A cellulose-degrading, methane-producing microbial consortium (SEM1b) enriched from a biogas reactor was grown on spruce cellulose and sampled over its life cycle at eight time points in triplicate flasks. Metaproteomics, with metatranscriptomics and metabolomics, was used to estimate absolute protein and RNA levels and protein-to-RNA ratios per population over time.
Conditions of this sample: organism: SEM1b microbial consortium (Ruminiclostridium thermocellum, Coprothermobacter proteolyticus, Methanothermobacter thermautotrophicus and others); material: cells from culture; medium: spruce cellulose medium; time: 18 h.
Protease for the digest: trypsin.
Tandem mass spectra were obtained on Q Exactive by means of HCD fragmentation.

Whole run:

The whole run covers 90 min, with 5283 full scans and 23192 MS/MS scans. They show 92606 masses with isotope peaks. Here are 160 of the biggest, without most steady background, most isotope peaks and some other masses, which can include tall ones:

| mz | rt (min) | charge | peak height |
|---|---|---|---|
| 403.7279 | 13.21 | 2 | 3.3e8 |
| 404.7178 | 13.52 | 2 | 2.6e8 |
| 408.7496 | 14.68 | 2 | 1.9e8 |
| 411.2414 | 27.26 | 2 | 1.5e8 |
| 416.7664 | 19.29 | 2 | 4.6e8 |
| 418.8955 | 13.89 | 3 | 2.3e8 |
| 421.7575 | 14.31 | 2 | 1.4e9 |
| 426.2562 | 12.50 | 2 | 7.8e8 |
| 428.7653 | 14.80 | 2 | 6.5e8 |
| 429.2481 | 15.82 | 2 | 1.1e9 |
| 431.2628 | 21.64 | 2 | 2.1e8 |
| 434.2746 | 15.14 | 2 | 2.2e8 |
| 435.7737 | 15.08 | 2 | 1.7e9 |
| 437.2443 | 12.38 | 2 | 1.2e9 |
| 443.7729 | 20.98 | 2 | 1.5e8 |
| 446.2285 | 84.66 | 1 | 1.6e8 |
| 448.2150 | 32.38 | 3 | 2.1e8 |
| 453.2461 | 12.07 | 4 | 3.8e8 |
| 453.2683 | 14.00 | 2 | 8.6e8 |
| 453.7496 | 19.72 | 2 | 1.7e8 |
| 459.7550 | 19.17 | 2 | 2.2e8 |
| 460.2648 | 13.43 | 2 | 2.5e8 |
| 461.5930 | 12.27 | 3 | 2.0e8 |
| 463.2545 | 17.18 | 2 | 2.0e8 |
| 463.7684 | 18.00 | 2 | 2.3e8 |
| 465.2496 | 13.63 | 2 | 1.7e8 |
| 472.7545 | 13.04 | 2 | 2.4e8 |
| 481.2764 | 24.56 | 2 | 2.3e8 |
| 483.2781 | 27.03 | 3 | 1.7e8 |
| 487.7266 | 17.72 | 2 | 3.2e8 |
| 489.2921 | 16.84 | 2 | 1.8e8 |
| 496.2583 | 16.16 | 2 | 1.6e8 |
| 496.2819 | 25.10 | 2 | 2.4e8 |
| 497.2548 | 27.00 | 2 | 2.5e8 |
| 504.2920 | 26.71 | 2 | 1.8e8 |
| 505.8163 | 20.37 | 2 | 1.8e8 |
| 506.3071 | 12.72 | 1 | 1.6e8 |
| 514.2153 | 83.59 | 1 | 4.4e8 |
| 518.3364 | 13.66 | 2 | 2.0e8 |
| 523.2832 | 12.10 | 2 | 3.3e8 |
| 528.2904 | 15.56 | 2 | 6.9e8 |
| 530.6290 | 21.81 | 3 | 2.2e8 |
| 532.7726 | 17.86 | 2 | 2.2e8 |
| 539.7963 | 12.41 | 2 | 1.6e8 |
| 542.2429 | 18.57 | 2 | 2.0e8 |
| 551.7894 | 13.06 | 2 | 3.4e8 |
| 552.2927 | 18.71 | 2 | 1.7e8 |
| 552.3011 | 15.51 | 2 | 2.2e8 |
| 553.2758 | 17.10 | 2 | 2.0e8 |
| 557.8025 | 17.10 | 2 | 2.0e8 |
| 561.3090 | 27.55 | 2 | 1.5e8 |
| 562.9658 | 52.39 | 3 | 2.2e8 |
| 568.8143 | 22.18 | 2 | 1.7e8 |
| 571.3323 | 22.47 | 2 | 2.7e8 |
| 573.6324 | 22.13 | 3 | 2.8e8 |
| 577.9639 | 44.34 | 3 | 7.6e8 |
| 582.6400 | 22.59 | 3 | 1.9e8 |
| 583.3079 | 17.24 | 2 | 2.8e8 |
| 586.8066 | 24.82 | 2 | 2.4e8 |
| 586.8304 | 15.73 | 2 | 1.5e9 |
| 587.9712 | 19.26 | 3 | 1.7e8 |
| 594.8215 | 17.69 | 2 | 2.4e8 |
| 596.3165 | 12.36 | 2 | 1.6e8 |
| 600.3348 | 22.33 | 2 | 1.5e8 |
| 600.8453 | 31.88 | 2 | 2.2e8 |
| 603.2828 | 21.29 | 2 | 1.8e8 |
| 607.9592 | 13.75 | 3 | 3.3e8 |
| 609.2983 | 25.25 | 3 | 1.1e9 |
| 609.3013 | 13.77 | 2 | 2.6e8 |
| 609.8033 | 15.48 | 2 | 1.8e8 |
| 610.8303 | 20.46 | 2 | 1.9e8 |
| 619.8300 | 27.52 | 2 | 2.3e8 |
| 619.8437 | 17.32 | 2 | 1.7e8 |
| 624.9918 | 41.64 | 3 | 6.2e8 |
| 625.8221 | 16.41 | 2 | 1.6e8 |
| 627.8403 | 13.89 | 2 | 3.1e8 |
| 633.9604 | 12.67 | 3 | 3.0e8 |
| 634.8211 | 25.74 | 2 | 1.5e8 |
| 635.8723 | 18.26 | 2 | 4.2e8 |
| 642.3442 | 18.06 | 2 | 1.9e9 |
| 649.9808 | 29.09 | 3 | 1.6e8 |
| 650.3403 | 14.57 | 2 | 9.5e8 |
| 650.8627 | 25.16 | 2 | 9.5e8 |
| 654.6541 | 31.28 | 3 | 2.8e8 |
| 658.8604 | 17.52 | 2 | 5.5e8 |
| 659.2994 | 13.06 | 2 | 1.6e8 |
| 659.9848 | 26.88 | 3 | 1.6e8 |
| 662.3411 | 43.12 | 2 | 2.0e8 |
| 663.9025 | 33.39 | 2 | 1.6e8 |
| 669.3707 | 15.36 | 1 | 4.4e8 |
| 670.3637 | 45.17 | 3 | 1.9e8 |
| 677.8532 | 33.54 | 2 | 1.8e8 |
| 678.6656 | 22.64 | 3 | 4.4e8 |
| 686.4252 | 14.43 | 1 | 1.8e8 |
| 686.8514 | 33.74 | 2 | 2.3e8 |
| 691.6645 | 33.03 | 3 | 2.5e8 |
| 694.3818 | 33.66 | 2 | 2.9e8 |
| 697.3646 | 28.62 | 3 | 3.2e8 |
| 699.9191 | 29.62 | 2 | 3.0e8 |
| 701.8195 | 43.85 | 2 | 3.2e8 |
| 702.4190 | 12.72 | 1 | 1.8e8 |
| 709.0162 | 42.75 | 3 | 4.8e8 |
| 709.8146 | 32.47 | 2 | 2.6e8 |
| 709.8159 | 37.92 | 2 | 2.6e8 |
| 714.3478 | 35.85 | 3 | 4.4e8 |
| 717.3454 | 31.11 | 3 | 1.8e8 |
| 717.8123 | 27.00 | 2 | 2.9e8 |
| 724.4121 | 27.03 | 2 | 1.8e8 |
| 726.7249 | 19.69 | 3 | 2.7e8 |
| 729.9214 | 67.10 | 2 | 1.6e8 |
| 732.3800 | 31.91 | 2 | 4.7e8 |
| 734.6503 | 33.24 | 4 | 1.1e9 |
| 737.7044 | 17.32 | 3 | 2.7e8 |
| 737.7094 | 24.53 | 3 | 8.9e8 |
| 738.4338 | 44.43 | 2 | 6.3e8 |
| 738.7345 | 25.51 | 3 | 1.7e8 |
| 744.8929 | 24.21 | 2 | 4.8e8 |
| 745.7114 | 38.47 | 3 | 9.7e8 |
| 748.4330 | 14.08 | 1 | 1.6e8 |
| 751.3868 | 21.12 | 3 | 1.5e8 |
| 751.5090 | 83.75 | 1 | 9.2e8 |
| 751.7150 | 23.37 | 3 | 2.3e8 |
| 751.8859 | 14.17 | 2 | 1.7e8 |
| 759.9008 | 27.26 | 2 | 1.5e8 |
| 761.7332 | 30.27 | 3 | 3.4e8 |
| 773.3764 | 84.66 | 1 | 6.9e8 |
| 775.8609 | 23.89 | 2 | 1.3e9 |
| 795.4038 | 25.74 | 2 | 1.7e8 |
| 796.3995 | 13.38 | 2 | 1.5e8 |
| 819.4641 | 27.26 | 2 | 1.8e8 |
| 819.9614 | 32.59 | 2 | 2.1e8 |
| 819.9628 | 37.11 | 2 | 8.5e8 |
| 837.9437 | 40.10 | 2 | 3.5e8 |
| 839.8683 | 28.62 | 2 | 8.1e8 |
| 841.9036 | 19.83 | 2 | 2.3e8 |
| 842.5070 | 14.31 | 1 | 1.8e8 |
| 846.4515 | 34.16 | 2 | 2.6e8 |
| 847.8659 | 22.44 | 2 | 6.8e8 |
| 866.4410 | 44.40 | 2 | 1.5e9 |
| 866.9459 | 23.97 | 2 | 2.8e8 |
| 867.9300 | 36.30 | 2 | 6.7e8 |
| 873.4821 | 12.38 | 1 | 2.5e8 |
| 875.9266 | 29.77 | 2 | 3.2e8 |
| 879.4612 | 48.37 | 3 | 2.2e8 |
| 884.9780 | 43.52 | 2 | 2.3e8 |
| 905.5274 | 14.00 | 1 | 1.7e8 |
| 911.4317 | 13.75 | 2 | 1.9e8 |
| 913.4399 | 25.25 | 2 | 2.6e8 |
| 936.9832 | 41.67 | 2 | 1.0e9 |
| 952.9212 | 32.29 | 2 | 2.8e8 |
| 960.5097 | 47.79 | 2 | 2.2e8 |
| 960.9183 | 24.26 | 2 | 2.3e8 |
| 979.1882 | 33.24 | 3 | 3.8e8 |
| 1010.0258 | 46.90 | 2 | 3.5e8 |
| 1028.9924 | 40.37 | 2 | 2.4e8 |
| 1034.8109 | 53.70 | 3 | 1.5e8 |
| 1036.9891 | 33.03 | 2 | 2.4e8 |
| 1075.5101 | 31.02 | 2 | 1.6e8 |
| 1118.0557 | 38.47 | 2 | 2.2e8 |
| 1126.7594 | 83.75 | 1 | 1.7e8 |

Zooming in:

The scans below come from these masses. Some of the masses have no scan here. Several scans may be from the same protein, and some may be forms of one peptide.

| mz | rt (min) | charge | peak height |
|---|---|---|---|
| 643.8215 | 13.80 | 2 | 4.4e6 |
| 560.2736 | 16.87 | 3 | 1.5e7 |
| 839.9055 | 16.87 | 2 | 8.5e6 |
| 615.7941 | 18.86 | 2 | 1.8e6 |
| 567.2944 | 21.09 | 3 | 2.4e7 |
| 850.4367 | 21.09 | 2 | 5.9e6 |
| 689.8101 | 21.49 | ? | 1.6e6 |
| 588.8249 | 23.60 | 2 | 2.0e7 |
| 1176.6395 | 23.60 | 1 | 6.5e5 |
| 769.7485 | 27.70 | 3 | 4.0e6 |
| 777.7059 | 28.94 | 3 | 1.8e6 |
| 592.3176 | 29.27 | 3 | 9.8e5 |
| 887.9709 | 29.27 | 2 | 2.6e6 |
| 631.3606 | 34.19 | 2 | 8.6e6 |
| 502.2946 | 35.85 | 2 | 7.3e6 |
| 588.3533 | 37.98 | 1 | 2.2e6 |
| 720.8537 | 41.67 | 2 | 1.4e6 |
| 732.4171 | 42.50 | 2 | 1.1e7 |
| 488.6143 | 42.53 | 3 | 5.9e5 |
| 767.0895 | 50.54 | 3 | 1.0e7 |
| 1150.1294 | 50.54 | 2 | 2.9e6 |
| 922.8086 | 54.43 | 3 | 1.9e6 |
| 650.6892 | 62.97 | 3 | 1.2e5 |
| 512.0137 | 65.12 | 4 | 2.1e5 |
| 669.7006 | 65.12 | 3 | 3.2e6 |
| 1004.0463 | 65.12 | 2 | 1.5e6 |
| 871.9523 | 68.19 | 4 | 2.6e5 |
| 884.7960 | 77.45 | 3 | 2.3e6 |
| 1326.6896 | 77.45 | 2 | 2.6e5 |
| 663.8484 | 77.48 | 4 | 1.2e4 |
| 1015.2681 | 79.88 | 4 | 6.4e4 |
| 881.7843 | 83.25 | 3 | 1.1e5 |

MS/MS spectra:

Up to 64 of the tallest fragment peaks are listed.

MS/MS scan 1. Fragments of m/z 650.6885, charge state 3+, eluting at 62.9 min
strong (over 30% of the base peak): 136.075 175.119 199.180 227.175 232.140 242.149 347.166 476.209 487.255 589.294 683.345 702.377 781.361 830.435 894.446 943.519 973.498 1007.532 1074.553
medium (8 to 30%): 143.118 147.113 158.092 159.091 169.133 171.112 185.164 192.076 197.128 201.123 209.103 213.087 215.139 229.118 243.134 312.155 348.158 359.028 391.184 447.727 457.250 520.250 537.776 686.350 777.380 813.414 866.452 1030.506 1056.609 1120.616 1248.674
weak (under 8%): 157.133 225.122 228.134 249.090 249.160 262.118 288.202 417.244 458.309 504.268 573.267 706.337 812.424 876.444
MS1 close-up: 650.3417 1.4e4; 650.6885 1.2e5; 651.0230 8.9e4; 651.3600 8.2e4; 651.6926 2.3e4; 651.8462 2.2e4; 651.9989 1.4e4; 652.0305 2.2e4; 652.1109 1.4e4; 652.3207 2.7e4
Ions assigned: 158.09 -> y1-NH3+ | 175.12 -> y1+ | 199.18 -> int(IL-CO) | 209.10 -> b2+ | 213.09 -> int(PD) | 215.14 -> int(LE-CO) | 225.12 -> int(LE-H2O) | 227.18 -> int(IL) | 228.13 -> int(NI) | 232.14 -> y2+ | 242.15 -> int(LQ) | 243.13 -> int(LE) | 262.12 -> int(FN) | 312.16 -> int(PDV) | 347.17 -> y3+ | 391.18 -> b7++ | 447.73 -> b8++ | 476.21 -> y4+ | 504.27 -> b9++ | 520.25 -> b5+ | 573.27 -> int(PDVFN) | 589.29 -> y5+ | 686.35 -> int(PDVFNI) | 702.38 -> y6+ | 781.36 -> b7+ | 812.42 -> y7-H2O+ | 813.41 -> y7-NH3+ | 830.44 -> y7+ | 866.45 -> a8+ | 894.45 -> b8+ | 943.52 -> y8+ | 1007.53 -> b9+ | 1056.61 -> y9+ | 1120.62 -> b10+ | 1248.67 -> b11+
What it could be:
* AHPDVFNILLQILEDGR: very strong
Protein: ATPase with chaperone activity, ATP-binding subunit (Anamo_1538, I4BXY2, Acetomicrobium mobile)

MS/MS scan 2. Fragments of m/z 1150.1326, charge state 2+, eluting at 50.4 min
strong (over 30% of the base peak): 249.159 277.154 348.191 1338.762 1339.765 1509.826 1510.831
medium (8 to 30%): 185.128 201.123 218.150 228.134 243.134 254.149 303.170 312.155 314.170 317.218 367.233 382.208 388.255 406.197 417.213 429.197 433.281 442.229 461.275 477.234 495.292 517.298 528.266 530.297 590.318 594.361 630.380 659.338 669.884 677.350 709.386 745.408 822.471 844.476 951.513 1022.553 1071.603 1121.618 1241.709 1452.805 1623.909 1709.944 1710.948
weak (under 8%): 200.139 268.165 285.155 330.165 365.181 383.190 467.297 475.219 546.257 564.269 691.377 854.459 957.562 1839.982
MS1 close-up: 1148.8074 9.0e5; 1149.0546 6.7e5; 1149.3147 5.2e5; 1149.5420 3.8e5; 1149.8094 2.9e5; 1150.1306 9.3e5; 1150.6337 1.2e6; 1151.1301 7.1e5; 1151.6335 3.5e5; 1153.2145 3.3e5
Ions assigned: 185.13 -> b2+ | 200.14 -> y2-H2O+ | 201.12 -> y2-NH3+ | 218.15 -> y2+ | 228.13 -> int(IN) | 243.13 -> int(IE) | 249.16 -> int(LY-CO) | 268.17 -> int(PGI) | 277.15 -> int(LY) | 285.16 -> int(LGN) | 312.16 -> int(IES-H2O) | 314.17 -> int(IEA) | 317.22 -> y3+ | 330.17 -> int(IES) | 348.19 -> b3+ | 382.21 -> int(LGNP) | 388.26 -> y4+ | 406.20 -> int(YIE) | 429.20 -> int(DIEA) | 433.28 -> a4+ | 442.23 -> int(NIVD) | 461.28 -> b4+ | 495.29 -> int(PGINI) | 517.30 -> y5+ | 590.32 -> b5+ | 594.36 -> int(PGINIV) | 630.38 -> y6+ | 659.34 -> b6-H2O+ | 669.88 -> y13++ | 677.35 -> b6+ | 745.41 -> y7+ | 844.48 -> y8+ | 957.56 -> y9+ | 1071.60 -> y10+ | 1241.71 -> y12+ | 1338.76 -> y13+ | 1339.77 -> y13+ iso1 | 1452.81 -> y14+ | 1509.83 -> y15+ | 1510.83 -> y15+ iso1 | 1709.94 -> y17+ | 1710.95 -> y17+ iso1
What it could be:
* ALYIESLGNPGINIVDIEAVAK: very strong
Protein: O-acetylhomoserine/O-acetylserine sulfhydrylase (Cthe_1842, A3DGI4, Acetivibrio thermocellus)

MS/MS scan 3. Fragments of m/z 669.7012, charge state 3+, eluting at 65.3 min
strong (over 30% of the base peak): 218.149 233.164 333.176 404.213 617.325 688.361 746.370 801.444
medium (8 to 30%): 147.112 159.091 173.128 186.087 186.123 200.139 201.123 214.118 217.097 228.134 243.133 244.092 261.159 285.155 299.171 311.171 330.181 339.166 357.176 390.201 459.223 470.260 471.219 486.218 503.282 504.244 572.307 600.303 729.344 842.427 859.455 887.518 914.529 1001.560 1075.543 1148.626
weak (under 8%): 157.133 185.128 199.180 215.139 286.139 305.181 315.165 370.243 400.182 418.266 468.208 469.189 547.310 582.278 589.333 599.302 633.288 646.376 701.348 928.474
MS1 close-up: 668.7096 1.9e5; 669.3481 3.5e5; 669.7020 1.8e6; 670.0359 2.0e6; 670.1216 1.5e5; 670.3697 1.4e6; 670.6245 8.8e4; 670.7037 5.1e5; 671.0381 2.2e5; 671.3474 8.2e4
Ions assigned: 147.11 -> y1+ | 157.13 -> int(LA-CO) | 185.13 -> int(LA) | 186.09 -> int(AN) | 186.12 -> int(NV-CO) | 200.14 -> y2-H2O+ | 201.12 -> y2-NH3+ | 214.12 -> int(NV) | 215.14 -> int(IE-CO) | 218.15 -> y2+ | 228.13 -> int(NL) | 233.16 -> a2+ | 243.13 -> int(IE) | 244.09 -> int(EN) | 261.16 -> b2+ | 285.16 -> int(ANV) | 286.14 -> int(VAD) | 299.17 -> int(LAN) | 315.17 -> y3-H2O+ | 333.18 -> y3+ | 339.17 -> int(IEN-H2O) | 357.18 -> int(IEN) | 390.20 -> b3+ | 400.18 -> int(NVAD) | 404.21 -> y4+ | 470.26 -> int(IENL) | 486.22 -> int(ENLE) | 503.28 -> y5+ | 504.24 -> b4+ | 589.33 -> a5+ | 600.30 -> b5-NH3+ | 617.33 -> b5+ | 688.36 -> y7+ | 729.34 -> b6-NH3+ | 746.37 -> b6+ | 801.44 -> y8+ | 842.43 -> b7-NH3+ | 859.46 -> b7+ | 914.53 -> y9+ | 1001.56 -> y10+ | 1075.54 -> b9-H2O+ | 1148.63 -> y11+
What it could be:
* FIENLEIFSLLANVADAK: very strong
Protein: O-acetylhomoserine/O-acetylserine sulfhydrylase (Cthe_1842, A3DGI4, Acetivibrio thermocellus)

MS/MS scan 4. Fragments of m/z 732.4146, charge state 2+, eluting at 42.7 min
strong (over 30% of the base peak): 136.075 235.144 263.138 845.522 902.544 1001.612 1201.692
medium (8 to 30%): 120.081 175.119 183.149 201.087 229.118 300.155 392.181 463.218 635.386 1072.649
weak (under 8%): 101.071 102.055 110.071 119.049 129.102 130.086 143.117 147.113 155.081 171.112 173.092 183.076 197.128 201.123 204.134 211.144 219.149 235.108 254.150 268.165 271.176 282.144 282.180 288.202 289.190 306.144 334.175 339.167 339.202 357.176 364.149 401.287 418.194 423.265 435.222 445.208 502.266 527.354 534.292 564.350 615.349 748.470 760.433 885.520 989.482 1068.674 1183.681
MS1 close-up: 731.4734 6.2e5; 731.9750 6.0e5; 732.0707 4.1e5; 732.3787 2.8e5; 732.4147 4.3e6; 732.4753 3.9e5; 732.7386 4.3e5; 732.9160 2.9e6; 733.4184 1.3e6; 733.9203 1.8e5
Ions assigned: 102.06 -> imm(E) | 136.08 -> imm(Y) | 143.12 -> int(AV-CO) | 155.08 -> int(GP) | 171.11 -> int(AV) | 173.09 -> int(EA-CO) | 175.12 -> y1+ | 183.08 -> int(EA-H2O) | 183.15 -> int(PL-CO) | 201.09 -> int(EA) | 201.12 -> int(VE-CO) | 211.14 -> int(PL) | 229.12 -> int(VE) | 235.11 -> int(AY) | 235.14 -> a2+ | 254.15 -> int(VGP) | 263.14 -> b2+ | 268.17 -> int(GPL) | 271.18 -> y2-NH3+ | 282.14 -> int(VEA-H2O) | 282.18 -> int(PLA) | 288.20 -> y2+ | 300.16 -> int(VEA) | 339.20 -> int(GPLA) | 357.18 -> int(EAVG) | 392.18 -> b3+ | 401.29 -> y3+ | 423.27 -> y7++ | 435.22 -> a4+ | 445.21 -> b4-H2O+ | 463.22 -> b4+ | 564.35 -> y4+ | 635.39 -> y5+ | 748.47 -> y6+ | 845.52 -> y7+ | 885.52 -> y8-NH3+ | 902.54 -> y8+ | 1001.61 -> y9+ | 1072.65 -> y10+ | 1183.68 -> y11-H2O+ | 1201.69 -> y11+
What it could be:
* YVEAVGPLAYIIR: very strong
Protein: O-acetylhomoserine/O-acetylserine sulfhydrylase (Cthe_1842, A3DGI4, Acetivibrio thermocellus)

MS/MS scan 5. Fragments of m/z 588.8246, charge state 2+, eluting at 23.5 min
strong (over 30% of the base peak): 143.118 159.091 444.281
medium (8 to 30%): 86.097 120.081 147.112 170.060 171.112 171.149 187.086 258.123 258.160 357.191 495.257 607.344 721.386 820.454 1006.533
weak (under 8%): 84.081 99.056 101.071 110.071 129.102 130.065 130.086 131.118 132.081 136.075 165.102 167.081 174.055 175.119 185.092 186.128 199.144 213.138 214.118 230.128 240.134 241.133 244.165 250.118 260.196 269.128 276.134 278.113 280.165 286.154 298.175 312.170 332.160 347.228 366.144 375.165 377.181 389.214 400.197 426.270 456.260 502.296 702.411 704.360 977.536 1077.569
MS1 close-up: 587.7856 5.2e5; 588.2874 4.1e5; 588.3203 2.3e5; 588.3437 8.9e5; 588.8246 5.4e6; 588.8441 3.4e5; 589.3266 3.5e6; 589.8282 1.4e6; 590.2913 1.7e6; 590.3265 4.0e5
Ions assigned: 84.08 -> imm(K-NH3) | 86.10 -> imm(L/I) | 129.10 -> y1-H2O+ | 130.09 -> y1-NH3+ | 136.08 -> imm(Y) | 143.12 -> a2+ | 147.11 -> y1+ | 159.09 -> imm(W) | 167.08 -> int(PS-H2O) | 171.11 -> b2+ | 185.09 -> int(PS) | 214.12 -> int(VN) | 230.13 -> int(AW-CO) | 250.12 -> int(NY-CO) | 258.12 -> int(AW) | 258.16 -> int(WV-CO) | 260.20 -> y2+ | 278.11 -> int(NY) | 280.17 -> int(PSL-H2O) | 286.15 -> int(WV) | 298.18 -> int(PSL) | 347.23 -> y3+ | 357.19 -> b3+ | 375.17 -> int(NYP) | 377.18 -> int(VNY) | 400.20 -> int(WVN) | 426.27 -> y4-H2O+ | 444.28 -> y4+ | 456.26 -> b4+ | 495.26 -> y8-NH3++ | 607.34 -> y5+ | 704.36 -> y6-NH3+ | 721.39 -> y6+ | 820.45 -> y7+ | 1006.53 -> y8+ | 1077.57 -> y9+
What it could be:
* VAWVNYPSLK: very strong
Protein: O-acetylhomoserine/O-acetylserine sulfhydrylase (Cthe_1842, A3DGI4, Acetivibrio thermocellus)
Apparently also in the isolation window: VVFQSILGGQK (2+), giving 199.14 -> b2+ | 389.21 -> y4+ | 502.30 -> y5+ | 702.41 -> y7+ | 977.54 -> y9+

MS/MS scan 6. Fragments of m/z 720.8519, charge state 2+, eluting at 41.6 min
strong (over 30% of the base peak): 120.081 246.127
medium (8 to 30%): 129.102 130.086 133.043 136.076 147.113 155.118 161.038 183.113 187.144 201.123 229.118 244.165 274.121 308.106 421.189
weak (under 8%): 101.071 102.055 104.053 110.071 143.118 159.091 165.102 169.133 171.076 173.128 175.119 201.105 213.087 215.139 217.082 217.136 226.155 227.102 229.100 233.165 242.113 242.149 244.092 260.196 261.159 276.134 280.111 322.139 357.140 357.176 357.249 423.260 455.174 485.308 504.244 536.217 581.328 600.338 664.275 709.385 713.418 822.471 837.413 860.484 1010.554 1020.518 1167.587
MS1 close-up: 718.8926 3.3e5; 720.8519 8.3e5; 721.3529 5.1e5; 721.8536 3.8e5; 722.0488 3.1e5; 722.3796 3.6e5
Ions assigned: 101.07 -> imm(Q) | 120.08 -> imm(F) | 129.10 -> y1-H2O+ | 130.09 -> y1-NH3+ | 133.04 -> a1+ | 147.11 -> y1+ | 201.12 -> int(ID-CO) | 226.16 -> y2-H2O+ | 229.12 -> int(ID) | 233.17 -> int(IF-CO) | 242.15 -> int(QL) | 244.09 -> int(DQ) | 244.17 -> y2+ | 246.13 -> a2+ | 261.16 -> int(IF) | 274.12 -> b2+ | 280.11 -> int(FC[+57.0215]-CO) | 308.11 -> int(FC[+57.0215]) | 357.18 -> int(IDQ) | 357.25 -> y3+ | 421.19 -> b3+ | 455.17 -> int(FC[+57.0215]F) | 485.31 -> y4+ | 504.24 -> int(FIDQ) | 536.22 -> int(C[+57.0215]FID) | 600.34 -> y5+ | 713.42 -> y6+ | 860.48 -> y7+ | 1020.52 -> y8+ | 1167.59 -> y9+
What it could be:
* C[+57.0215]IFC[+57.0215]FIDQLPK: very strong
Protein: PDZ domain-containing protein (Cst_c07760, L7VIA5, Thermoclostridium stercorarium)

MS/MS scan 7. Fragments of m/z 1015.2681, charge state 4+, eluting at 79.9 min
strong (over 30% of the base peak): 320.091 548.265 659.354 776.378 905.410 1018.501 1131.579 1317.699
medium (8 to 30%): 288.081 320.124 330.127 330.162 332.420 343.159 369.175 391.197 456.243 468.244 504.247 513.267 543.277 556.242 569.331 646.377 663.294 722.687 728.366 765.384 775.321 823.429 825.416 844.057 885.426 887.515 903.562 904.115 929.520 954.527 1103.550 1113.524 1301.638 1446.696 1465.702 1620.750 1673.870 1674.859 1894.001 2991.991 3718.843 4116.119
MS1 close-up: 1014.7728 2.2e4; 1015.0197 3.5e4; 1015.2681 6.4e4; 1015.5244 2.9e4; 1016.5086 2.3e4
Ions assigned: 330.13 -> int(AEE) | 343.16 -> int(N[+0.9840]NI) | 456.24 -> int(N[+0.9840]NII) | 548.27 -> y5+ | 663.29 -> y6+ | 776.38 -> y7+ | 905.41 -> y8+ | 1018.50 -> y9+ | 1131.58 -> y10+
What it could be:
* AVDNVN[+0.9840]NIIAEEIIGMDVFDQVGIDKLLIELDGTENK: very weak
* AVDN[+0.9840]VNNIIAEEIIGMDVFDQVGIDKLLIELDGTENK: very weak
* AVDNVNN[+0.9840]IIAEEIIGMDVFDQVGIDKLLIELDGTENK: very weak
Protein: Enolase (eno, A0A1H3A0H0, Tepidimicrobium xylanilyticum), if the peptide is right

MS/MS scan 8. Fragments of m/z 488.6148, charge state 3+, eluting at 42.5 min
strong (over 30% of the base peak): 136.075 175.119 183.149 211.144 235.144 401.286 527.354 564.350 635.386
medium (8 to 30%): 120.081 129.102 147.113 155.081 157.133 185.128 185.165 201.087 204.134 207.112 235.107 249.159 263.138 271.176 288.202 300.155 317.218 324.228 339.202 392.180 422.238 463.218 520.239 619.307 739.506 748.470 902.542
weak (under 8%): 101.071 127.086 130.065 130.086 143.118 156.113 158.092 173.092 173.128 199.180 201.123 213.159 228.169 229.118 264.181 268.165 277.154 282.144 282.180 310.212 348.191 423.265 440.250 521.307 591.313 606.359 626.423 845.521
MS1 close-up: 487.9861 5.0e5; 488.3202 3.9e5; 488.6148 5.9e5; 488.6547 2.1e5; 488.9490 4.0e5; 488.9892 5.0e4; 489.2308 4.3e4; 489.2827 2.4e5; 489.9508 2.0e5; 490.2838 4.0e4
Same neutral mass as scan 4, in a different charge state and at about the same time. Shared peaks include that scan's y2+, y3+, y4+, y5+, y6+, y7+, y7++ and y8+.
Ions assigned: 127.09 -> int(GP-CO) | 136.08 -> imm(Y) | 155.08 -> int(GP) | 157.13 -> int(LA-CO) | 158.09 -> y1-NH3+ | 173.09 -> int(EA-CO) | 175.12 -> y1+ | 183.15 -> int(PL-CO) | 185.13 -> int(LA) | 201.09 -> int(EA) | 201.12 -> int(VE-CO) | 207.11 -> int(AY-CO) | 211.14 -> int(PL) | 229.12 -> int(VE) | 235.11 -> int(AY) | 235.14 -> a2+ | 249.16 -> int(YI-CO) | 263.14 -> b2+ | 268.17 -> int(GPL) | 271.18 -> y2-NH3+ | 277.15 -> int(YI) | 282.14 -> int(VEA-H2O) | 282.18 -> int(PLA) | 288.20 -> y2+ | 300.16 -> int(VEA) | 339.20 -> int(GPLA) | 348.19 -> int(LAY) | 392.18 -> b3+ | 401.29 -> y3+ | 423.27 -> y7++ | 463.22 -> b4+ | 564.35 -> y4+ | 591.31 -> a6+ | 619.31 -> b6+ | 635.39 -> y5+ | 748.47 -> y6+ | 845.52 -> y7+ | 902.54 -> y8+
What it could be:
* YVEAVGPLAYIIR: very strong
Protein: O-acetylhomoserine/O-acetylserine sulfhydrylase (Cthe_1842, A3DGI4, Acetivibrio thermocellus)

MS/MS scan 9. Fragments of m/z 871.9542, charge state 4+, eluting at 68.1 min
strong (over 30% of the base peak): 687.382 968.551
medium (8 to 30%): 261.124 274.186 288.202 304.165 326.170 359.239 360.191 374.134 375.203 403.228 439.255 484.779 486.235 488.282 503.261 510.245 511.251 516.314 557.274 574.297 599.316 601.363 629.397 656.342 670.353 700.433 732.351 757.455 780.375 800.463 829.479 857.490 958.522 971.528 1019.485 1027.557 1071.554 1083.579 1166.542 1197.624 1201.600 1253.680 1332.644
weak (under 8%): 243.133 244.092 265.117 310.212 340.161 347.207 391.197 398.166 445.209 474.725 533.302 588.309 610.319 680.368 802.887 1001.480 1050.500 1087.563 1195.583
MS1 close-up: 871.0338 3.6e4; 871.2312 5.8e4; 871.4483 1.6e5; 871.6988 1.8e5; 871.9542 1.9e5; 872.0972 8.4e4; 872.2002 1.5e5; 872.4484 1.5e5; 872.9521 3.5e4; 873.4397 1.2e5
Ions assigned: none
What it could be: unknown

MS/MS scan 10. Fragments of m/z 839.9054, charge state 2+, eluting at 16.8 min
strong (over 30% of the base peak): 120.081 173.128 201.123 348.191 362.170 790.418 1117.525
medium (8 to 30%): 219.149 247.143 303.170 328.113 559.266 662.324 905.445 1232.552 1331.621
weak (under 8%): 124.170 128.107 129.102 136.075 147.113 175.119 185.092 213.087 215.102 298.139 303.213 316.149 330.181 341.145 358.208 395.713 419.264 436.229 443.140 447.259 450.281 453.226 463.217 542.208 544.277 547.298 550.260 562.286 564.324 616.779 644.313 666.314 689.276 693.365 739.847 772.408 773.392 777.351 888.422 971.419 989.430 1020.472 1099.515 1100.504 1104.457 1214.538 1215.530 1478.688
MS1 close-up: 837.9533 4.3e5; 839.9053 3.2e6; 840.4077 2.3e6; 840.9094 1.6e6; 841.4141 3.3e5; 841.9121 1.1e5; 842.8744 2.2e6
Ions assigned: 120.08 -> imm(F) | 129.10 -> y1-H2O+ | 147.11 -> y1+ | 173.13 -> a2+ | 185.09 -> int(DP-CO) | 201.12 -> b2+ | 213.09 -> int(DP) | 215.10 -> int(VD) | 219.15 -> int(VF-CO) | 247.14 -> int(VF) | 303.21 -> y2+ | 328.11 -> int(DPD) | 330.18 -> b3-H2O+ | 341.15 -> int(PEN) | 348.19 -> b3+ | 362.17 -> int(FVD) | 419.26 -> a4+ | 443.14 -> int(DPDD) | 447.26 -> b4+ | 450.28 -> y3+ | 453.23 -> y7++ | 544.28 -> b5-H2O+ | 547.30 -> y4-NH3+ | 550.26 -> y9-H2O++ | 559.27 -> y9++ | 562.29 -> b5+ | 564.32 -> y4+ | 616.78 -> y10++ | 644.31 -> int(PENFR) | 666.31 -> y11++ | 693.37 -> y5+ | 739.85 -> y12++ | 772.41 -> y6-H2O+ | 773.39 -> y6-NH3+ | 790.42 -> y6+ | 888.42 -> y7-NH3+ | 905.45 -> y7+ | 1020.47 -> y8+ | 1099.52 -> y9-H2O+ | 1100.50 -> y9-NH3+ | 1117.53 -> y9+ | 1214.54 -> y10-H2O+ | 1215.53 -> y10-NH3+ | 1232.55 -> y10+ | 1331.62 -> y11+ | 1478.69 -> y12+
What it could be:
* TVFVDPDDPENFRK: very strong
Protein: O-acetylhomoserine/O-acetylserine sulfhydrylase (Cthe_1842, A3DGI4, Acetivibrio thermocellus)

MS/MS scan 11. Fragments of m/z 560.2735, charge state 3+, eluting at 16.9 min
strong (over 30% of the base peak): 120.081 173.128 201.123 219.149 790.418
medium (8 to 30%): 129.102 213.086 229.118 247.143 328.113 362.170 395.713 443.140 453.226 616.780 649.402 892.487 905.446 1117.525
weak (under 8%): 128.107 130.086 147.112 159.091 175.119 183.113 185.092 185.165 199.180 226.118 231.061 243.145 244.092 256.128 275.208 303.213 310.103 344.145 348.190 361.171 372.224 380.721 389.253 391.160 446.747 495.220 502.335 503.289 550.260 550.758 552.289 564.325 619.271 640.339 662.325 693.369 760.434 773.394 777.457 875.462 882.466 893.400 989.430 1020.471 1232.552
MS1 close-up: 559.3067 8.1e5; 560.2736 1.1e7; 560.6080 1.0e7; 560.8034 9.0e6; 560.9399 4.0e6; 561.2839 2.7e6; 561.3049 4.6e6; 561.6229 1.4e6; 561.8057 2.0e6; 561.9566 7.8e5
The same neutral mass as scan 10, at another charge and at about the same time. Shared peaks include scan 10's y5+, y6+, y7+, y7++, y8+, y9+, y10+ and y10++.
Ions assigned: 120.08 -> imm(F) | 129.10 -> y1-H2O+ | 130.09 -> y1-NH3+ | 147.11 -> y1+ | 173.13 -> a2+ | 183.11 -> b2-H2O+ | 185.09 -> int(DP-CO) | 201.12 -> b2+ | 213.09 -> int(DP) | 219.15 -> int(VF-CO) | 231.06 -> int(DD) | 244.09 -> int(EN) | 247.14 -> int(VF) | 303.21 -> y2+ | 328.11 -> int(DPD) | 348.19 -> b3+ | 362.17 -> int(FVD) | 391.16 -> int(ENF) | 395.71 -> y6++ | 443.14 -> int(DPDD) | 453.23 -> y7++ | 550.26 -> y9-H2O++ | 550.76 -> y9-NH3++ | 564.33 -> y4+ | 616.78 -> y10++ | 693.37 -> y5+ | 773.39 -> y6-NH3+ | 790.42 -> y6+ | 905.45 -> y7+ | 1020.47 -> y8+ | 1117.53 -> y9+ | 1232.55 -> y10+
What it could be:
* TVFVDPDDPENFRK: very strong
Protein: O-acetylhomoserine/O-acetylserine sulfhydrylase (Cthe_1842, A3DGI4, Acetivibrio thermocellus)

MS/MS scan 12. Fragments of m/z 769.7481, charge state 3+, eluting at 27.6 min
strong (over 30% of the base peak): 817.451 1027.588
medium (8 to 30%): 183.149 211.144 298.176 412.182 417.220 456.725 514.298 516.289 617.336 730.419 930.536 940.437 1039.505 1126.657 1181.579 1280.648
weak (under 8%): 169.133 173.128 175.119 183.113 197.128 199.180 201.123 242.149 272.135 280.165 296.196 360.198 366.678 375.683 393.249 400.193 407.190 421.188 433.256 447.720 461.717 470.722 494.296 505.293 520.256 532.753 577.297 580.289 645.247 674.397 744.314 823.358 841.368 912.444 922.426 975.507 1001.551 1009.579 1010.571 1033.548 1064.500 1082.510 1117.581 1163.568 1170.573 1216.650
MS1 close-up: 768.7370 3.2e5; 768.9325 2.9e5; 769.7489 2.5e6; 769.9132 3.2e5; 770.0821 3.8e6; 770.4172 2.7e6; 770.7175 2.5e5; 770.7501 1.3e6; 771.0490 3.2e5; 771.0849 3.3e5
Ions assigned: 169.13 -> int(PV-CO) | 173.13 -> int(TV-CO) | 175.12 -> y1+ | 183.11 -> int(TV-H2O) | 183.15 -> int(IP-CO) | 197.13 -> int(PV) | 201.12 -> int(TV) | 211.14 -> int(IP) | 242.15 -> b3+ | 272.14 -> y2-NH3+ | 280.17 -> int(PIS-H2O) | 296.20 -> int(PVV) | 298.18 -> int(PIS) | 360.20 -> y3+ | 400.19 -> y4-NH3+ | 417.22 -> y4+ | 433.26 -> int(PVVH) | 505.29 -> y10-H2O++ | 514.30 -> y10++ | 516.29 -> y5+ | 532.75 -> b10-H2O++ | 580.29 -> int(PVVHM[+15.9949]) | 617.34 -> y6+ | 674.40 -> b7+ | 730.42 -> y7+ | 817.45 -> y8+ | 930.54 -> y9+ | 1001.55 -> y19-CH4SO++ | 1009.58 -> y10-H2O+ | 1010.57 -> y10-NH3+ | 1027.59 -> y10+ | 1033.55 -> y19++ | 1064.50 -> b10-H2O+ | 1082.51 -> b10+ | 1117.58 -> b11-CH4SO+ | 1126.66 -> y11+ | 1163.57 -> b11-H2O+ | 1181.58 -> b11+ | 1216.65 -> b12-CH4SO+ | 1280.65 -> b12+
What it could be:
* AGIPVVHM[+15.9949]C[+57.0215]TVVPISLTVGANR: very strong
Protein: Selenoprotein B, glycine/betaine/sarcosine/D-proline reductase family (SAMN05660923_01938, A0A1H2ZZK4, Tepidimicrobium xylanilyticum)

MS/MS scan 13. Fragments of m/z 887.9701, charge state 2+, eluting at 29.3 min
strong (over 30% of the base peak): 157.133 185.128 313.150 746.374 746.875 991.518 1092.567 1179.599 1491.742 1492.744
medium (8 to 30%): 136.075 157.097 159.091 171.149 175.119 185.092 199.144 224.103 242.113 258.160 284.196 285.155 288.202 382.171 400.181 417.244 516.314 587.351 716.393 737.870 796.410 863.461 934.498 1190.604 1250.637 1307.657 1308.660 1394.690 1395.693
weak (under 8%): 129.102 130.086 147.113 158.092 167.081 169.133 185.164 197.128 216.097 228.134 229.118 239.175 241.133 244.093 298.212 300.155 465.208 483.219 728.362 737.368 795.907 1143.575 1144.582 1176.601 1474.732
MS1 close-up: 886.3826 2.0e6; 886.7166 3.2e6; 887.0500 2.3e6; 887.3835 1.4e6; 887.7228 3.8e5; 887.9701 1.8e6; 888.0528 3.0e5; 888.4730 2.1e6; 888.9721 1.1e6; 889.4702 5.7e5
Ions assigned: 157.10 -> int(PS-CO) | 157.13 -> a2+ | 158.09 -> y1-NH3+ | 167.08 -> int(PS-H2O) | 169.13 -> int(VP-CO) | 175.12 -> y1+ | 185.09 -> int(PS) | 185.13 -> b2+ | 197.13 -> int(VP) | 216.10 -> int(SGA) | 224.10 -> int(PSG-H2O) | 229.12 -> int(VE) | 242.11 -> int(PSG) | 284.20 -> b3+ | 288.20 -> y2+ | 300.16 -> int(EAV) | 313.15 -> int(PSGA) | 400.18 -> int(PSGAS) | 417.24 -> y3+ | 516.31 -> y4+ | 587.35 -> y5+ | 716.39 -> y6+ | 737.37 -> y15-H2O++ | 737.87 -> y15-H2O++ iso1 | 746.37 -> y15++ | 746.88 -> y15++ iso1 | 795.91 -> y16++ | 796.41 -> y16++ iso1 | 863.46 -> y7+ | 934.50 -> y8+ | 991.52 -> y9+ | 1092.57 -> y10+ | 1179.60 -> y11+ | 1250.64 -> y12+ | 1307.66 -> y13+ | 1308.66 -> y13+ iso1 | 1394.69 -> y14+ | 1395.69 -> y14+ iso1 | 1491.74 -> y15+ | 1492.74 -> y15+ iso1
What it could be:
* ALVPSGASTGAFEAVELR: very strong
Protein: Enolase (eno, A0A1H3A0H0, Tepidimicrobium xylanilyticum)

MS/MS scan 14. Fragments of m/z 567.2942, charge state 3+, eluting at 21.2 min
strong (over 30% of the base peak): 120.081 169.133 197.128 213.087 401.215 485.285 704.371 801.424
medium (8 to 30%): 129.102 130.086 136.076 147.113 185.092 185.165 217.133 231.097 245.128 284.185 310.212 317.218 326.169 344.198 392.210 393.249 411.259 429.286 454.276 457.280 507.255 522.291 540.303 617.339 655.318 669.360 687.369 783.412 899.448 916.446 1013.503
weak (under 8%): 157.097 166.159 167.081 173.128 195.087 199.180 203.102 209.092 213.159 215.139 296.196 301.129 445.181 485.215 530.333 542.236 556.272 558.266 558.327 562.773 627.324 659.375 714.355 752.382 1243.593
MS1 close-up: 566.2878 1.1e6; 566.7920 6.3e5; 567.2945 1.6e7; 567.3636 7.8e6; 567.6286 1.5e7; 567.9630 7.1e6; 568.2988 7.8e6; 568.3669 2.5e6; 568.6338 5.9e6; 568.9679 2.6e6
Ions assigned: 120.08 -> imm(F) | 129.10 -> y1-H2O+ | 130.09 -> y1-NH3+ | 136.08 -> imm(Y) | 147.11 -> y1+ | 157.10 -> int(PS-CO) | 167.08 -> int(PS-H2O) | 169.13 -> int(PV-CO) | 185.09 -> int(PS) | 185.17 -> int(VL-CO) | 195.09 -> int(HG) | 197.13 -> int(PV) | 203.10 -> int(TE-CO) | 213.09 -> int(PD) | 213.16 -> int(VL) | 215.14 -> int(LT) | 217.13 -> a2+ | 231.10 -> int(TE) | 245.13 -> b2+ | 301.13 -> int(YH) | 310.21 -> int(PVL) | 317.22 -> y3+ | 344.20 -> b3+ | 392.21 -> y7-H2O++ | 401.22 -> y7++ | 411.26 -> int(PVLT) | 429.29 -> a4+ | 445.18 -> int(SYHG) | 454.28 -> y4+ | 457.28 -> b4+ | 485.22 -> int(PSYH) | 507.26 -> y9++ | 530.33 -> a5+ | 540.30 -> int(PVLTE) | 542.24 -> int(PSYHG) | 558.33 -> b5+ | 562.77 -> y10-H2O++ | 617.34 -> y5+ | 655.32 -> int(PSYHGL) | 659.38 -> a6+ | 669.36 -> b6-H2O+ | 687.37 -> b6+ | 704.37 -> y6+ | 783.41 -> y7-H2O+ | 801.42 -> y7+ | 899.45 -> b8+ | 916.45 -> y8+ | 1013.50 -> y9+ | 1243.59 -> y11+
What it could be:
* FPVLTEPDPSYHGLK: very strong
Protein: O-acetylhomoserine/O-acetylserine sulfhydrylase (Cthe_1842, A3DGI4, Acetivibrio thermocellus)

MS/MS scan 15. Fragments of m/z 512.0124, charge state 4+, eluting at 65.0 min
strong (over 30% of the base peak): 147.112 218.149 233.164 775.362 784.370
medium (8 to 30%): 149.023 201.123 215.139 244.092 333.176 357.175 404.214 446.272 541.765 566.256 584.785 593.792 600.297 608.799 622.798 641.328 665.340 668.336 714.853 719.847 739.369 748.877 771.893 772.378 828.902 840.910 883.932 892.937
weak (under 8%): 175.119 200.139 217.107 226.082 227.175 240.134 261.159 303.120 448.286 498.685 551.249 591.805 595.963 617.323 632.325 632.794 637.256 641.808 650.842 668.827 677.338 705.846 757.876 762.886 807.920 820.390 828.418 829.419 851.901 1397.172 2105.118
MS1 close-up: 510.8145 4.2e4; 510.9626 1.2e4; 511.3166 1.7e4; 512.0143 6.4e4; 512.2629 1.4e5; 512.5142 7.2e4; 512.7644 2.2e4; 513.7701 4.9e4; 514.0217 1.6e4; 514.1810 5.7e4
Ions assigned: 147.11 -> y1+ | 200.14 -> y2-H2O+ | 201.12 -> y2-NH3+ | 218.15 -> y2+ | 226.08 -> int(EN-H2O) | 227.18 -> int(LL) | 233.16 -> a2+ | 244.09 -> int(EN) | 261.16 -> b2+ | 333.18 -> y3+ | 357.18 -> int(IEN) | 404.21 -> y4+ | 600.30 -> b5-NH3+ | 617.32 -> b5+ | 705.85 -> y13-H2O++ | 714.85 -> y13++ | 762.89 -> y14-NH3++ | 828.42 -> y15++ | 883.93 -> y16-H2O++ | 892.94 -> y16++
What it could be:
* FIENLEIFSLLANVADAK plus a calcium ion in place of two protons (+37.947 Da), site not determined: weak
Protein: O-acetylhomoserine/O-acetylserine sulfhydrylase (Cthe_1842, A3DGI4, Acetivibrio thermocellus), if the peptide is right

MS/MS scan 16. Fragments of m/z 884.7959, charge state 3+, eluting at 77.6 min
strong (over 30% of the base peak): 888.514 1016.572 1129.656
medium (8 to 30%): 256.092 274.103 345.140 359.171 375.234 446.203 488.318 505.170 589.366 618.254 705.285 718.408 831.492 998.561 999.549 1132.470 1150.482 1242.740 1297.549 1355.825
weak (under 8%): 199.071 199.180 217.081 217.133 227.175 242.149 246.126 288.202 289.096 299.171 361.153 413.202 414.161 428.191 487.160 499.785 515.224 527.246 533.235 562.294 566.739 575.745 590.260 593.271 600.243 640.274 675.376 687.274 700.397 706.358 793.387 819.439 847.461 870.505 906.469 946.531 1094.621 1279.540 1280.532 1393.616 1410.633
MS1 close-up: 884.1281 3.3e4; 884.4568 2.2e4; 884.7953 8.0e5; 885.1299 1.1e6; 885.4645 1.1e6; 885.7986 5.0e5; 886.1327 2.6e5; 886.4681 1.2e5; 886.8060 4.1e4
Ions assigned: 199.07 -> b2-H2O+ | 199.18 -> int(LL-CO) | 217.08 -> b2+ | 227.18 -> int(LL) | 242.15 -> int(LQ) | 256.09 -> b3-H2O+ | 274.10 -> b3+ | 288.20 -> y2+ | 289.10 -> int(GAC[+57.0215]) | 299.17 -> int(LQG) | 345.14 -> b4+ | 359.17 -> int(PFN) | 361.15 -> int(C[+57.0215]IS) | 375.23 -> y3+ | 446.20 -> int(SPFN) | 487.16 -> b5-H2O+ | 488.32 -> y4+ | 499.79 -> y9-H2O++ | 505.17 -> b5+ | 589.37 -> y5+ | 590.26 -> a6+ | 593.27 -> int(PFNSF) | 600.24 -> b6-H2O+ | 618.25 -> b6+ | 687.27 -> b7-H2O+ | 700.40 -> y6-H2O+ | 705.29 -> b7+ | 706.36 -> int(PFNSFL) | 718.41 -> y6+ | 831.49 -> y7+ | 870.51 -> y8-H2O+ | 888.51 -> y8+ | 998.56 -> y9-H2O+ | 999.55 -> y9-NH3+ | 1016.57 -> y9+ | 1129.66 -> y10+ | 1132.47 -> b11-H2O+ | 1150.48 -> b11+ | 1242.74 -> y11+ | 1279.54 -> b12-H2O+ | 1280.53 -> b12-NH3+ | 1297.55 -> b12+ | 1355.83 -> y12+ | 1393.62 -> b13-NH3+ | 1410.63 -> b13+
What it could be:
* DTGAC[+57.0215]ISPFNSFLLLQGLETLSLR: very strong
Protein: O-acetylhomoserine/O-acetylserine sulfhydrylase (Cthe_1842, A3DGI4, Acetivibrio thermocellus)

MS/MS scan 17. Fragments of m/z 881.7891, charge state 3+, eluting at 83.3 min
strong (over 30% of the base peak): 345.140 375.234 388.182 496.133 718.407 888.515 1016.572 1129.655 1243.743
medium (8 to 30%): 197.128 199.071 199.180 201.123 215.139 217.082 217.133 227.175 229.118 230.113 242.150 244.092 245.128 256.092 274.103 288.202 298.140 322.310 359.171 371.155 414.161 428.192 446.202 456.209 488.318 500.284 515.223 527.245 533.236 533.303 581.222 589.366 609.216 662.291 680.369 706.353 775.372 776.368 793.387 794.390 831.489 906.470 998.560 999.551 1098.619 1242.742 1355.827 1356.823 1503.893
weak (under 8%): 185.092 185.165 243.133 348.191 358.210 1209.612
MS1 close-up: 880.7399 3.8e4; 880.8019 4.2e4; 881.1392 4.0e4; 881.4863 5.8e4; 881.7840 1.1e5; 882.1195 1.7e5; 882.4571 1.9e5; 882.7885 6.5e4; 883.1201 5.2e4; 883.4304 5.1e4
Compared with scan 16, this peptide measures about 9.02 Da lighter. Recurring here: scan 16's y5+, y6+, y7+, y8+, y9+, y10+, y11+ and y12+.
Ions assigned: 185.09 -> int(SP) | 197.13 -> int(TL-H2O) | 199.07 -> b2-H2O+ | 199.18 -> int(LL-CO) | 201.12 -> int(IS) | 215.14 -> int(TL) | 217.08 -> b2+ | 217.13 -> int(PF-CO) | 227.18 -> int(LL) | 230.11 -> int(TGA) | 242.15 -> int(LQ) | 243.13 -> int(LE) | 245.13 -> int(PF) | 256.09 -> b3-H2O+ | 274.10 -> b3+ | 288.20 -> y2+ | 345.14 -> b4+ | 348.19 -> int(SFL) | 358.21 -> y3-NH3+ | 359.17 -> int(PFN) | 375.23 -> y3+ | 446.20 -> int(SPFN) | 488.32 -> y4+ | 496.13 -> b5+ | 581.22 -> a6+ | 589.37 -> y5+ | 609.22 -> b6+ | 706.35 -> int(PFNSFL) | 718.41 -> y6+ | 831.49 -> y7+ | 888.52 -> y8+ | 998.56 -> y9-H2O+ | 999.55 -> y9-NH3+ | 1016.57 -> y9+ | 1129.66 -> y10+ | 1242.74 -> y11+ | 1243.74 -> y11+ iso1 | 1355.83 -> y12+ | 1356.82 -> y12+ iso1
What it could be:
* DTGAC[+47.9847]ISPFNSFLLLQGLETLSLR: strong
Protein: O-acetylhomoserine/O-acetylserine sulfhydrylase (Cthe_1842, A3DGI4, Acetivibrio thermocellus)

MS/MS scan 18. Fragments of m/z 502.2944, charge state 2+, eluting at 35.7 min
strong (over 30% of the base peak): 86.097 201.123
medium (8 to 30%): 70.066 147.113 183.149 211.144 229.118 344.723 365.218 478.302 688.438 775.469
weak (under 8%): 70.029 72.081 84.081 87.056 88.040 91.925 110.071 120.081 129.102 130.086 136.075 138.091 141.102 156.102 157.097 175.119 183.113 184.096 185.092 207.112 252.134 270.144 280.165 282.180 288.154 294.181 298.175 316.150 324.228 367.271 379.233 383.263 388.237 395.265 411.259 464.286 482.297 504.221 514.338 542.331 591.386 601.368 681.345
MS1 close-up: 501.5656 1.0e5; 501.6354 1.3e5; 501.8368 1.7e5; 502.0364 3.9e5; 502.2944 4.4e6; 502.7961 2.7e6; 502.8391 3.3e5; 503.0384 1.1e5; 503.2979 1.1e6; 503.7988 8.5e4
Ions assigned: 70.07 -> imm(P) | 84.08 -> imm(K-NH3) | 86.10 -> imm(L/I) | 88.04 -> a1+ | 120.08 -> imm(F) | 129.10 -> y1-H2O+ | 130.09 -> y1-NH3+ | 147.11 -> y1+ | 157.10 -> int(SP-CO) | 183.15 -> int(PL-CO) | 185.09 -> int(SP) | 201.12 -> a2+ | 211.14 -> int(PL) | 229.12 -> b2+ | 280.17 -> int(LSP-H2O) | 288.15 -> a3+ | 294.18 -> y2+ | 298.18 -> int(LSP) | 316.15 -> b3+ | 324.23 -> int(PLL) | 344.72 -> y6++ | 365.22 -> y3+ | 379.23 -> y7-H2O++ | 388.24 -> y7++ | 395.27 -> int(PLLA) | 411.26 -> int(LSPL) | 478.30 -> y4+ | 542.33 -> int(PLLAF) | 591.39 -> y5+ | 688.44 -> y6+ | 775.47 -> y7+
What it could be:
* DLSPLLAFK: very strong
Protein: Phosphoglucosamine mutase (glmM, F4LU02, Tepidanaerobacter acetatoxydans)

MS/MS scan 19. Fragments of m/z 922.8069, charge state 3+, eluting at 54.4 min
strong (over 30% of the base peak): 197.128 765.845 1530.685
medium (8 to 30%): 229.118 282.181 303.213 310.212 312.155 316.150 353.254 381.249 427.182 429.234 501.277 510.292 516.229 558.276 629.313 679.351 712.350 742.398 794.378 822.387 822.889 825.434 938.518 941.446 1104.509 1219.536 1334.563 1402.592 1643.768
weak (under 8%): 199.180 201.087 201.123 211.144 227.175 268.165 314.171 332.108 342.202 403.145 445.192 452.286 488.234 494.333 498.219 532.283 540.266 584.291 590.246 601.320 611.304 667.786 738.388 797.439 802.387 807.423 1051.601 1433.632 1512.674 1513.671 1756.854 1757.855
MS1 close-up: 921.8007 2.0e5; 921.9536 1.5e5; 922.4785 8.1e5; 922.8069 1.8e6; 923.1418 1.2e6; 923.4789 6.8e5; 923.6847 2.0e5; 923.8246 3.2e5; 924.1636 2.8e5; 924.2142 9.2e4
Ions assigned: none
What it could be: unassigned

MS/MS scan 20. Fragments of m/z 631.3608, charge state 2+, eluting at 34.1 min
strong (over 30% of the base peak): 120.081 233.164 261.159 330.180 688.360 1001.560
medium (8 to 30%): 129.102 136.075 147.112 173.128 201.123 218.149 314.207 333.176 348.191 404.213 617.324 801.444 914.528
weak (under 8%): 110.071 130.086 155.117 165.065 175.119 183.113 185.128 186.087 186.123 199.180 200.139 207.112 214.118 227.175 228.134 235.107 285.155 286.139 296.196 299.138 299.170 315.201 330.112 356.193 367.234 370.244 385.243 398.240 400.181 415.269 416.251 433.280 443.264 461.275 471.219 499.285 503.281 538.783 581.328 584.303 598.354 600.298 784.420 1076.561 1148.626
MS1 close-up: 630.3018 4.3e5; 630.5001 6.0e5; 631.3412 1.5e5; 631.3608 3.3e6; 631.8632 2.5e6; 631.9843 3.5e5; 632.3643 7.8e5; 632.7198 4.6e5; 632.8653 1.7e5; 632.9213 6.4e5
Compared with scan 3, this peptide measures about 745.37 Da lighter. The peaks in common include that scan's y3+, y4+, y5+, y7+, y8+, y9+, y10+ and y11+.
Ions assigned: 120.08 -> imm(F) | 129.10 -> y1-H2O+ | 130.09 -> y1-NH3+ | 147.11 -> y1+ | 185.13 -> int(LA) | 186.09 -> int(AN) | 186.12 -> int(NV-CO) | 199.18 -> int(LL-CO) | 200.14 -> y2-H2O+ | 201.12 -> y2-NH3+ | 207.11 -> int(FS-CO) | 214.12 -> int(NV) | 218.15 -> y2+ | 227.18 -> int(LL) | 233.16 -> a2+ | 235.11 -> int(FS) | 261.16 -> b2+ | 285.16 -> int(ANV) | 286.14 -> int(VAD) | 296.20 -> int(SLL-H2O) | 299.17 -> int(LAN) | 314.21 -> int(SLL) | 330.18 -> b3-H2O+ | 333.18 -> y3+ | 348.19 -> b3+ | 356.19 -> int(ANVA) | 385.24 -> int(SLLA) | 398.24 -> int(LANV) | 400.18 -> int(NVAD) | 404.21 -> y4+ | 433.28 -> a4+ | 443.26 -> b4-H2O+ | 461.28 -> b4+ | 503.28 -> y5+ | 600.30 -> y6-NH3+ | 617.32 -> y6+ | 688.36 -> y7+ | 784.42 -> y8-NH3+ | 801.44 -> y8+ | 914.53 -> y9+ | 1001.56 -> y10+ | 1148.63 -> y11+
What it could be:
* IFSLLANVADAK: strong
* LFSLLANVADAK: very weak
Protein: O-acetylhomoserine/O-acetylserine sulfhydrylase (Cthe_1842, A3DGI4, Acetivibrio thermocellus)

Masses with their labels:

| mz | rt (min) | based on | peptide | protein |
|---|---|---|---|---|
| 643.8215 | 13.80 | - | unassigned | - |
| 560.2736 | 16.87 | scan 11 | TVFVDPDDPENFRK | O-acetylhomoserine/O-acetylserine sulfhydrylase (A3DGI4) |
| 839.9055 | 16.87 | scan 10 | TVFVDPDDPENFRK | O-acetylhomoserine/O-acetylserine sulfhydrylase (A3DGI4) |
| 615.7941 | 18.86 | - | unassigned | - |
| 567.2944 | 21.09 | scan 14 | FPVLTEPDPSYHGLK | O-acetylhomoserine/O-acetylserine sulfhydrylase (A3DGI4) |
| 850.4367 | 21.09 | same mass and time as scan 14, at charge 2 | FPVLTEPDPSYHGLK | O-acetylhomoserine/O-acetylserine sulfhydrylase (A3DGI4) |
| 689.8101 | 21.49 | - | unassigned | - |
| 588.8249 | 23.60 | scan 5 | VAWVNYPSLK | O-acetylhomoserine/O-acetylserine sulfhydrylase (A3DGI4) |
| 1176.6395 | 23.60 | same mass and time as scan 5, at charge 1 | VAWVNYPSLK | O-acetylhomoserine/O-acetylserine sulfhydrylase (A3DGI4) |
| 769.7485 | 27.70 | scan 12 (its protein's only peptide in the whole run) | AGIPVVHM[+15.9949]C[+57.0215]TVVPISLTVGANR | Selenoprotein B, glycine/betaine/sarcosine/D-proline reductase family (A0A1H2ZZK4) (rests on one peptide) |
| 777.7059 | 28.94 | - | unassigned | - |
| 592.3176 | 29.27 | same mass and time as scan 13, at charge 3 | ALVPSGASTGAFEAVELR | eno |
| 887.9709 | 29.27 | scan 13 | ALVPSGASTGAFEAVELR | eno |
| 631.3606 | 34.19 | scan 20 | IFSLLANVADAK | O-acetylhomoserine/O-acetylserine sulfhydrylase (A3DGI4) |
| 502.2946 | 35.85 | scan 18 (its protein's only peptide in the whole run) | DLSPLLAFK | glmM (rests on one peptide) |
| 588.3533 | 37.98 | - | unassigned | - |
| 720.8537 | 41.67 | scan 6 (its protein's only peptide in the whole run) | C[+57.0215]IFC[+57.0215]FIDQLPK | PDZ domain-containing protein (L7VIA5) (rests on one peptide) |
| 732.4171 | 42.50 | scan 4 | YVEAVGPLAYIIR | O-acetylhomoserine/O-acetylserine sulfhydrylase (A3DGI4) |
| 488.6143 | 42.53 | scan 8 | YVEAVGPLAYIIR | O-acetylhomoserine/O-acetylserine sulfhydrylase (A3DGI4) |
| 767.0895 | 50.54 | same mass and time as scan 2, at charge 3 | ALYIESLGNPGINIVDIEAVAK | O-acetylhomoserine/O-acetylserine sulfhydrylase (A3DGI4) |
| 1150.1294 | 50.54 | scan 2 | ALYIESLGNPGINIVDIEAVAK | O-acetylhomoserine/O-acetylserine sulfhydrylase (A3DGI4) |
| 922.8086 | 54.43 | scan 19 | unassigned | - |
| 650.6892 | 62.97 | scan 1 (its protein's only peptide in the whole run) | AHPDVFNILLQILEDGR | ATPase with chaperone activity, ATP-binding subunit (I4BXY2) (rests on one peptide) |
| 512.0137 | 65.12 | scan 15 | FIENLEIFSLLANVADAK with a calcium ion in place of two protons (+37.947 Da) (unlocalised) (only a guess) | O-acetylhomoserine/O-acetylserine sulfhydrylase (A3DGI4), if the peptide is right |
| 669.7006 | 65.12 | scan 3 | FIENLEIFSLLANVADAK | O-acetylhomoserine/O-acetylserine sulfhydrylase (A3DGI4) |
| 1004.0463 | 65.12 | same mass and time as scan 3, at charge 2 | FIENLEIFSLLANVADAK | O-acetylhomoserine/O-acetylserine sulfhydrylase (A3DGI4) |
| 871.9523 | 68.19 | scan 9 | unassigned | - |
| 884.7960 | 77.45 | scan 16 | DTGAC[+57.0215]ISPFNSFLLLQGLETLSLR | O-acetylhomoserine/O-acetylserine sulfhydrylase (A3DGI4) |
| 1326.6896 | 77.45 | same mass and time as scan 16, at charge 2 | DTGAC[+57.0215]ISPFNSFLLLQGLETLSLR | O-acetylhomoserine/O-acetylserine sulfhydrylase (A3DGI4) |
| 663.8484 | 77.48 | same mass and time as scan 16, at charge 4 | DTGAC[+57.0215]ISPFNSFLLLQGLETLSLR | O-acetylhomoserine/O-acetylserine sulfhydrylase (A3DGI4) |
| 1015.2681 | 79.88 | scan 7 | AVDNVN[+0.9840]NIIAEEIIGMDVFDQVGIDKLLIELDGTENK (only a guess) | eno, if the peptide is right |
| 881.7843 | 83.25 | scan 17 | DTGAC[+47.9847]ISPFNSFLLLQGLETLSLR | O-acetylhomoserine/O-acetylserine sulfhydrylase (A3DGI4) |

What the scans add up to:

- Scans 2, 3, 4, 5, 8, 10, 11, 14, 16, 17 and 20: 8 peptides of O-acetylhomoserine/O-acetylserine sulfhydrylase (Cthe_1842, A3DGI4, Acetivibrio thermocellus). These scans cover residues 130-143, 151-172, 236-263, 271-294, 315-324 and 358-375 of its 430 residues. Scan 15 may belong here too.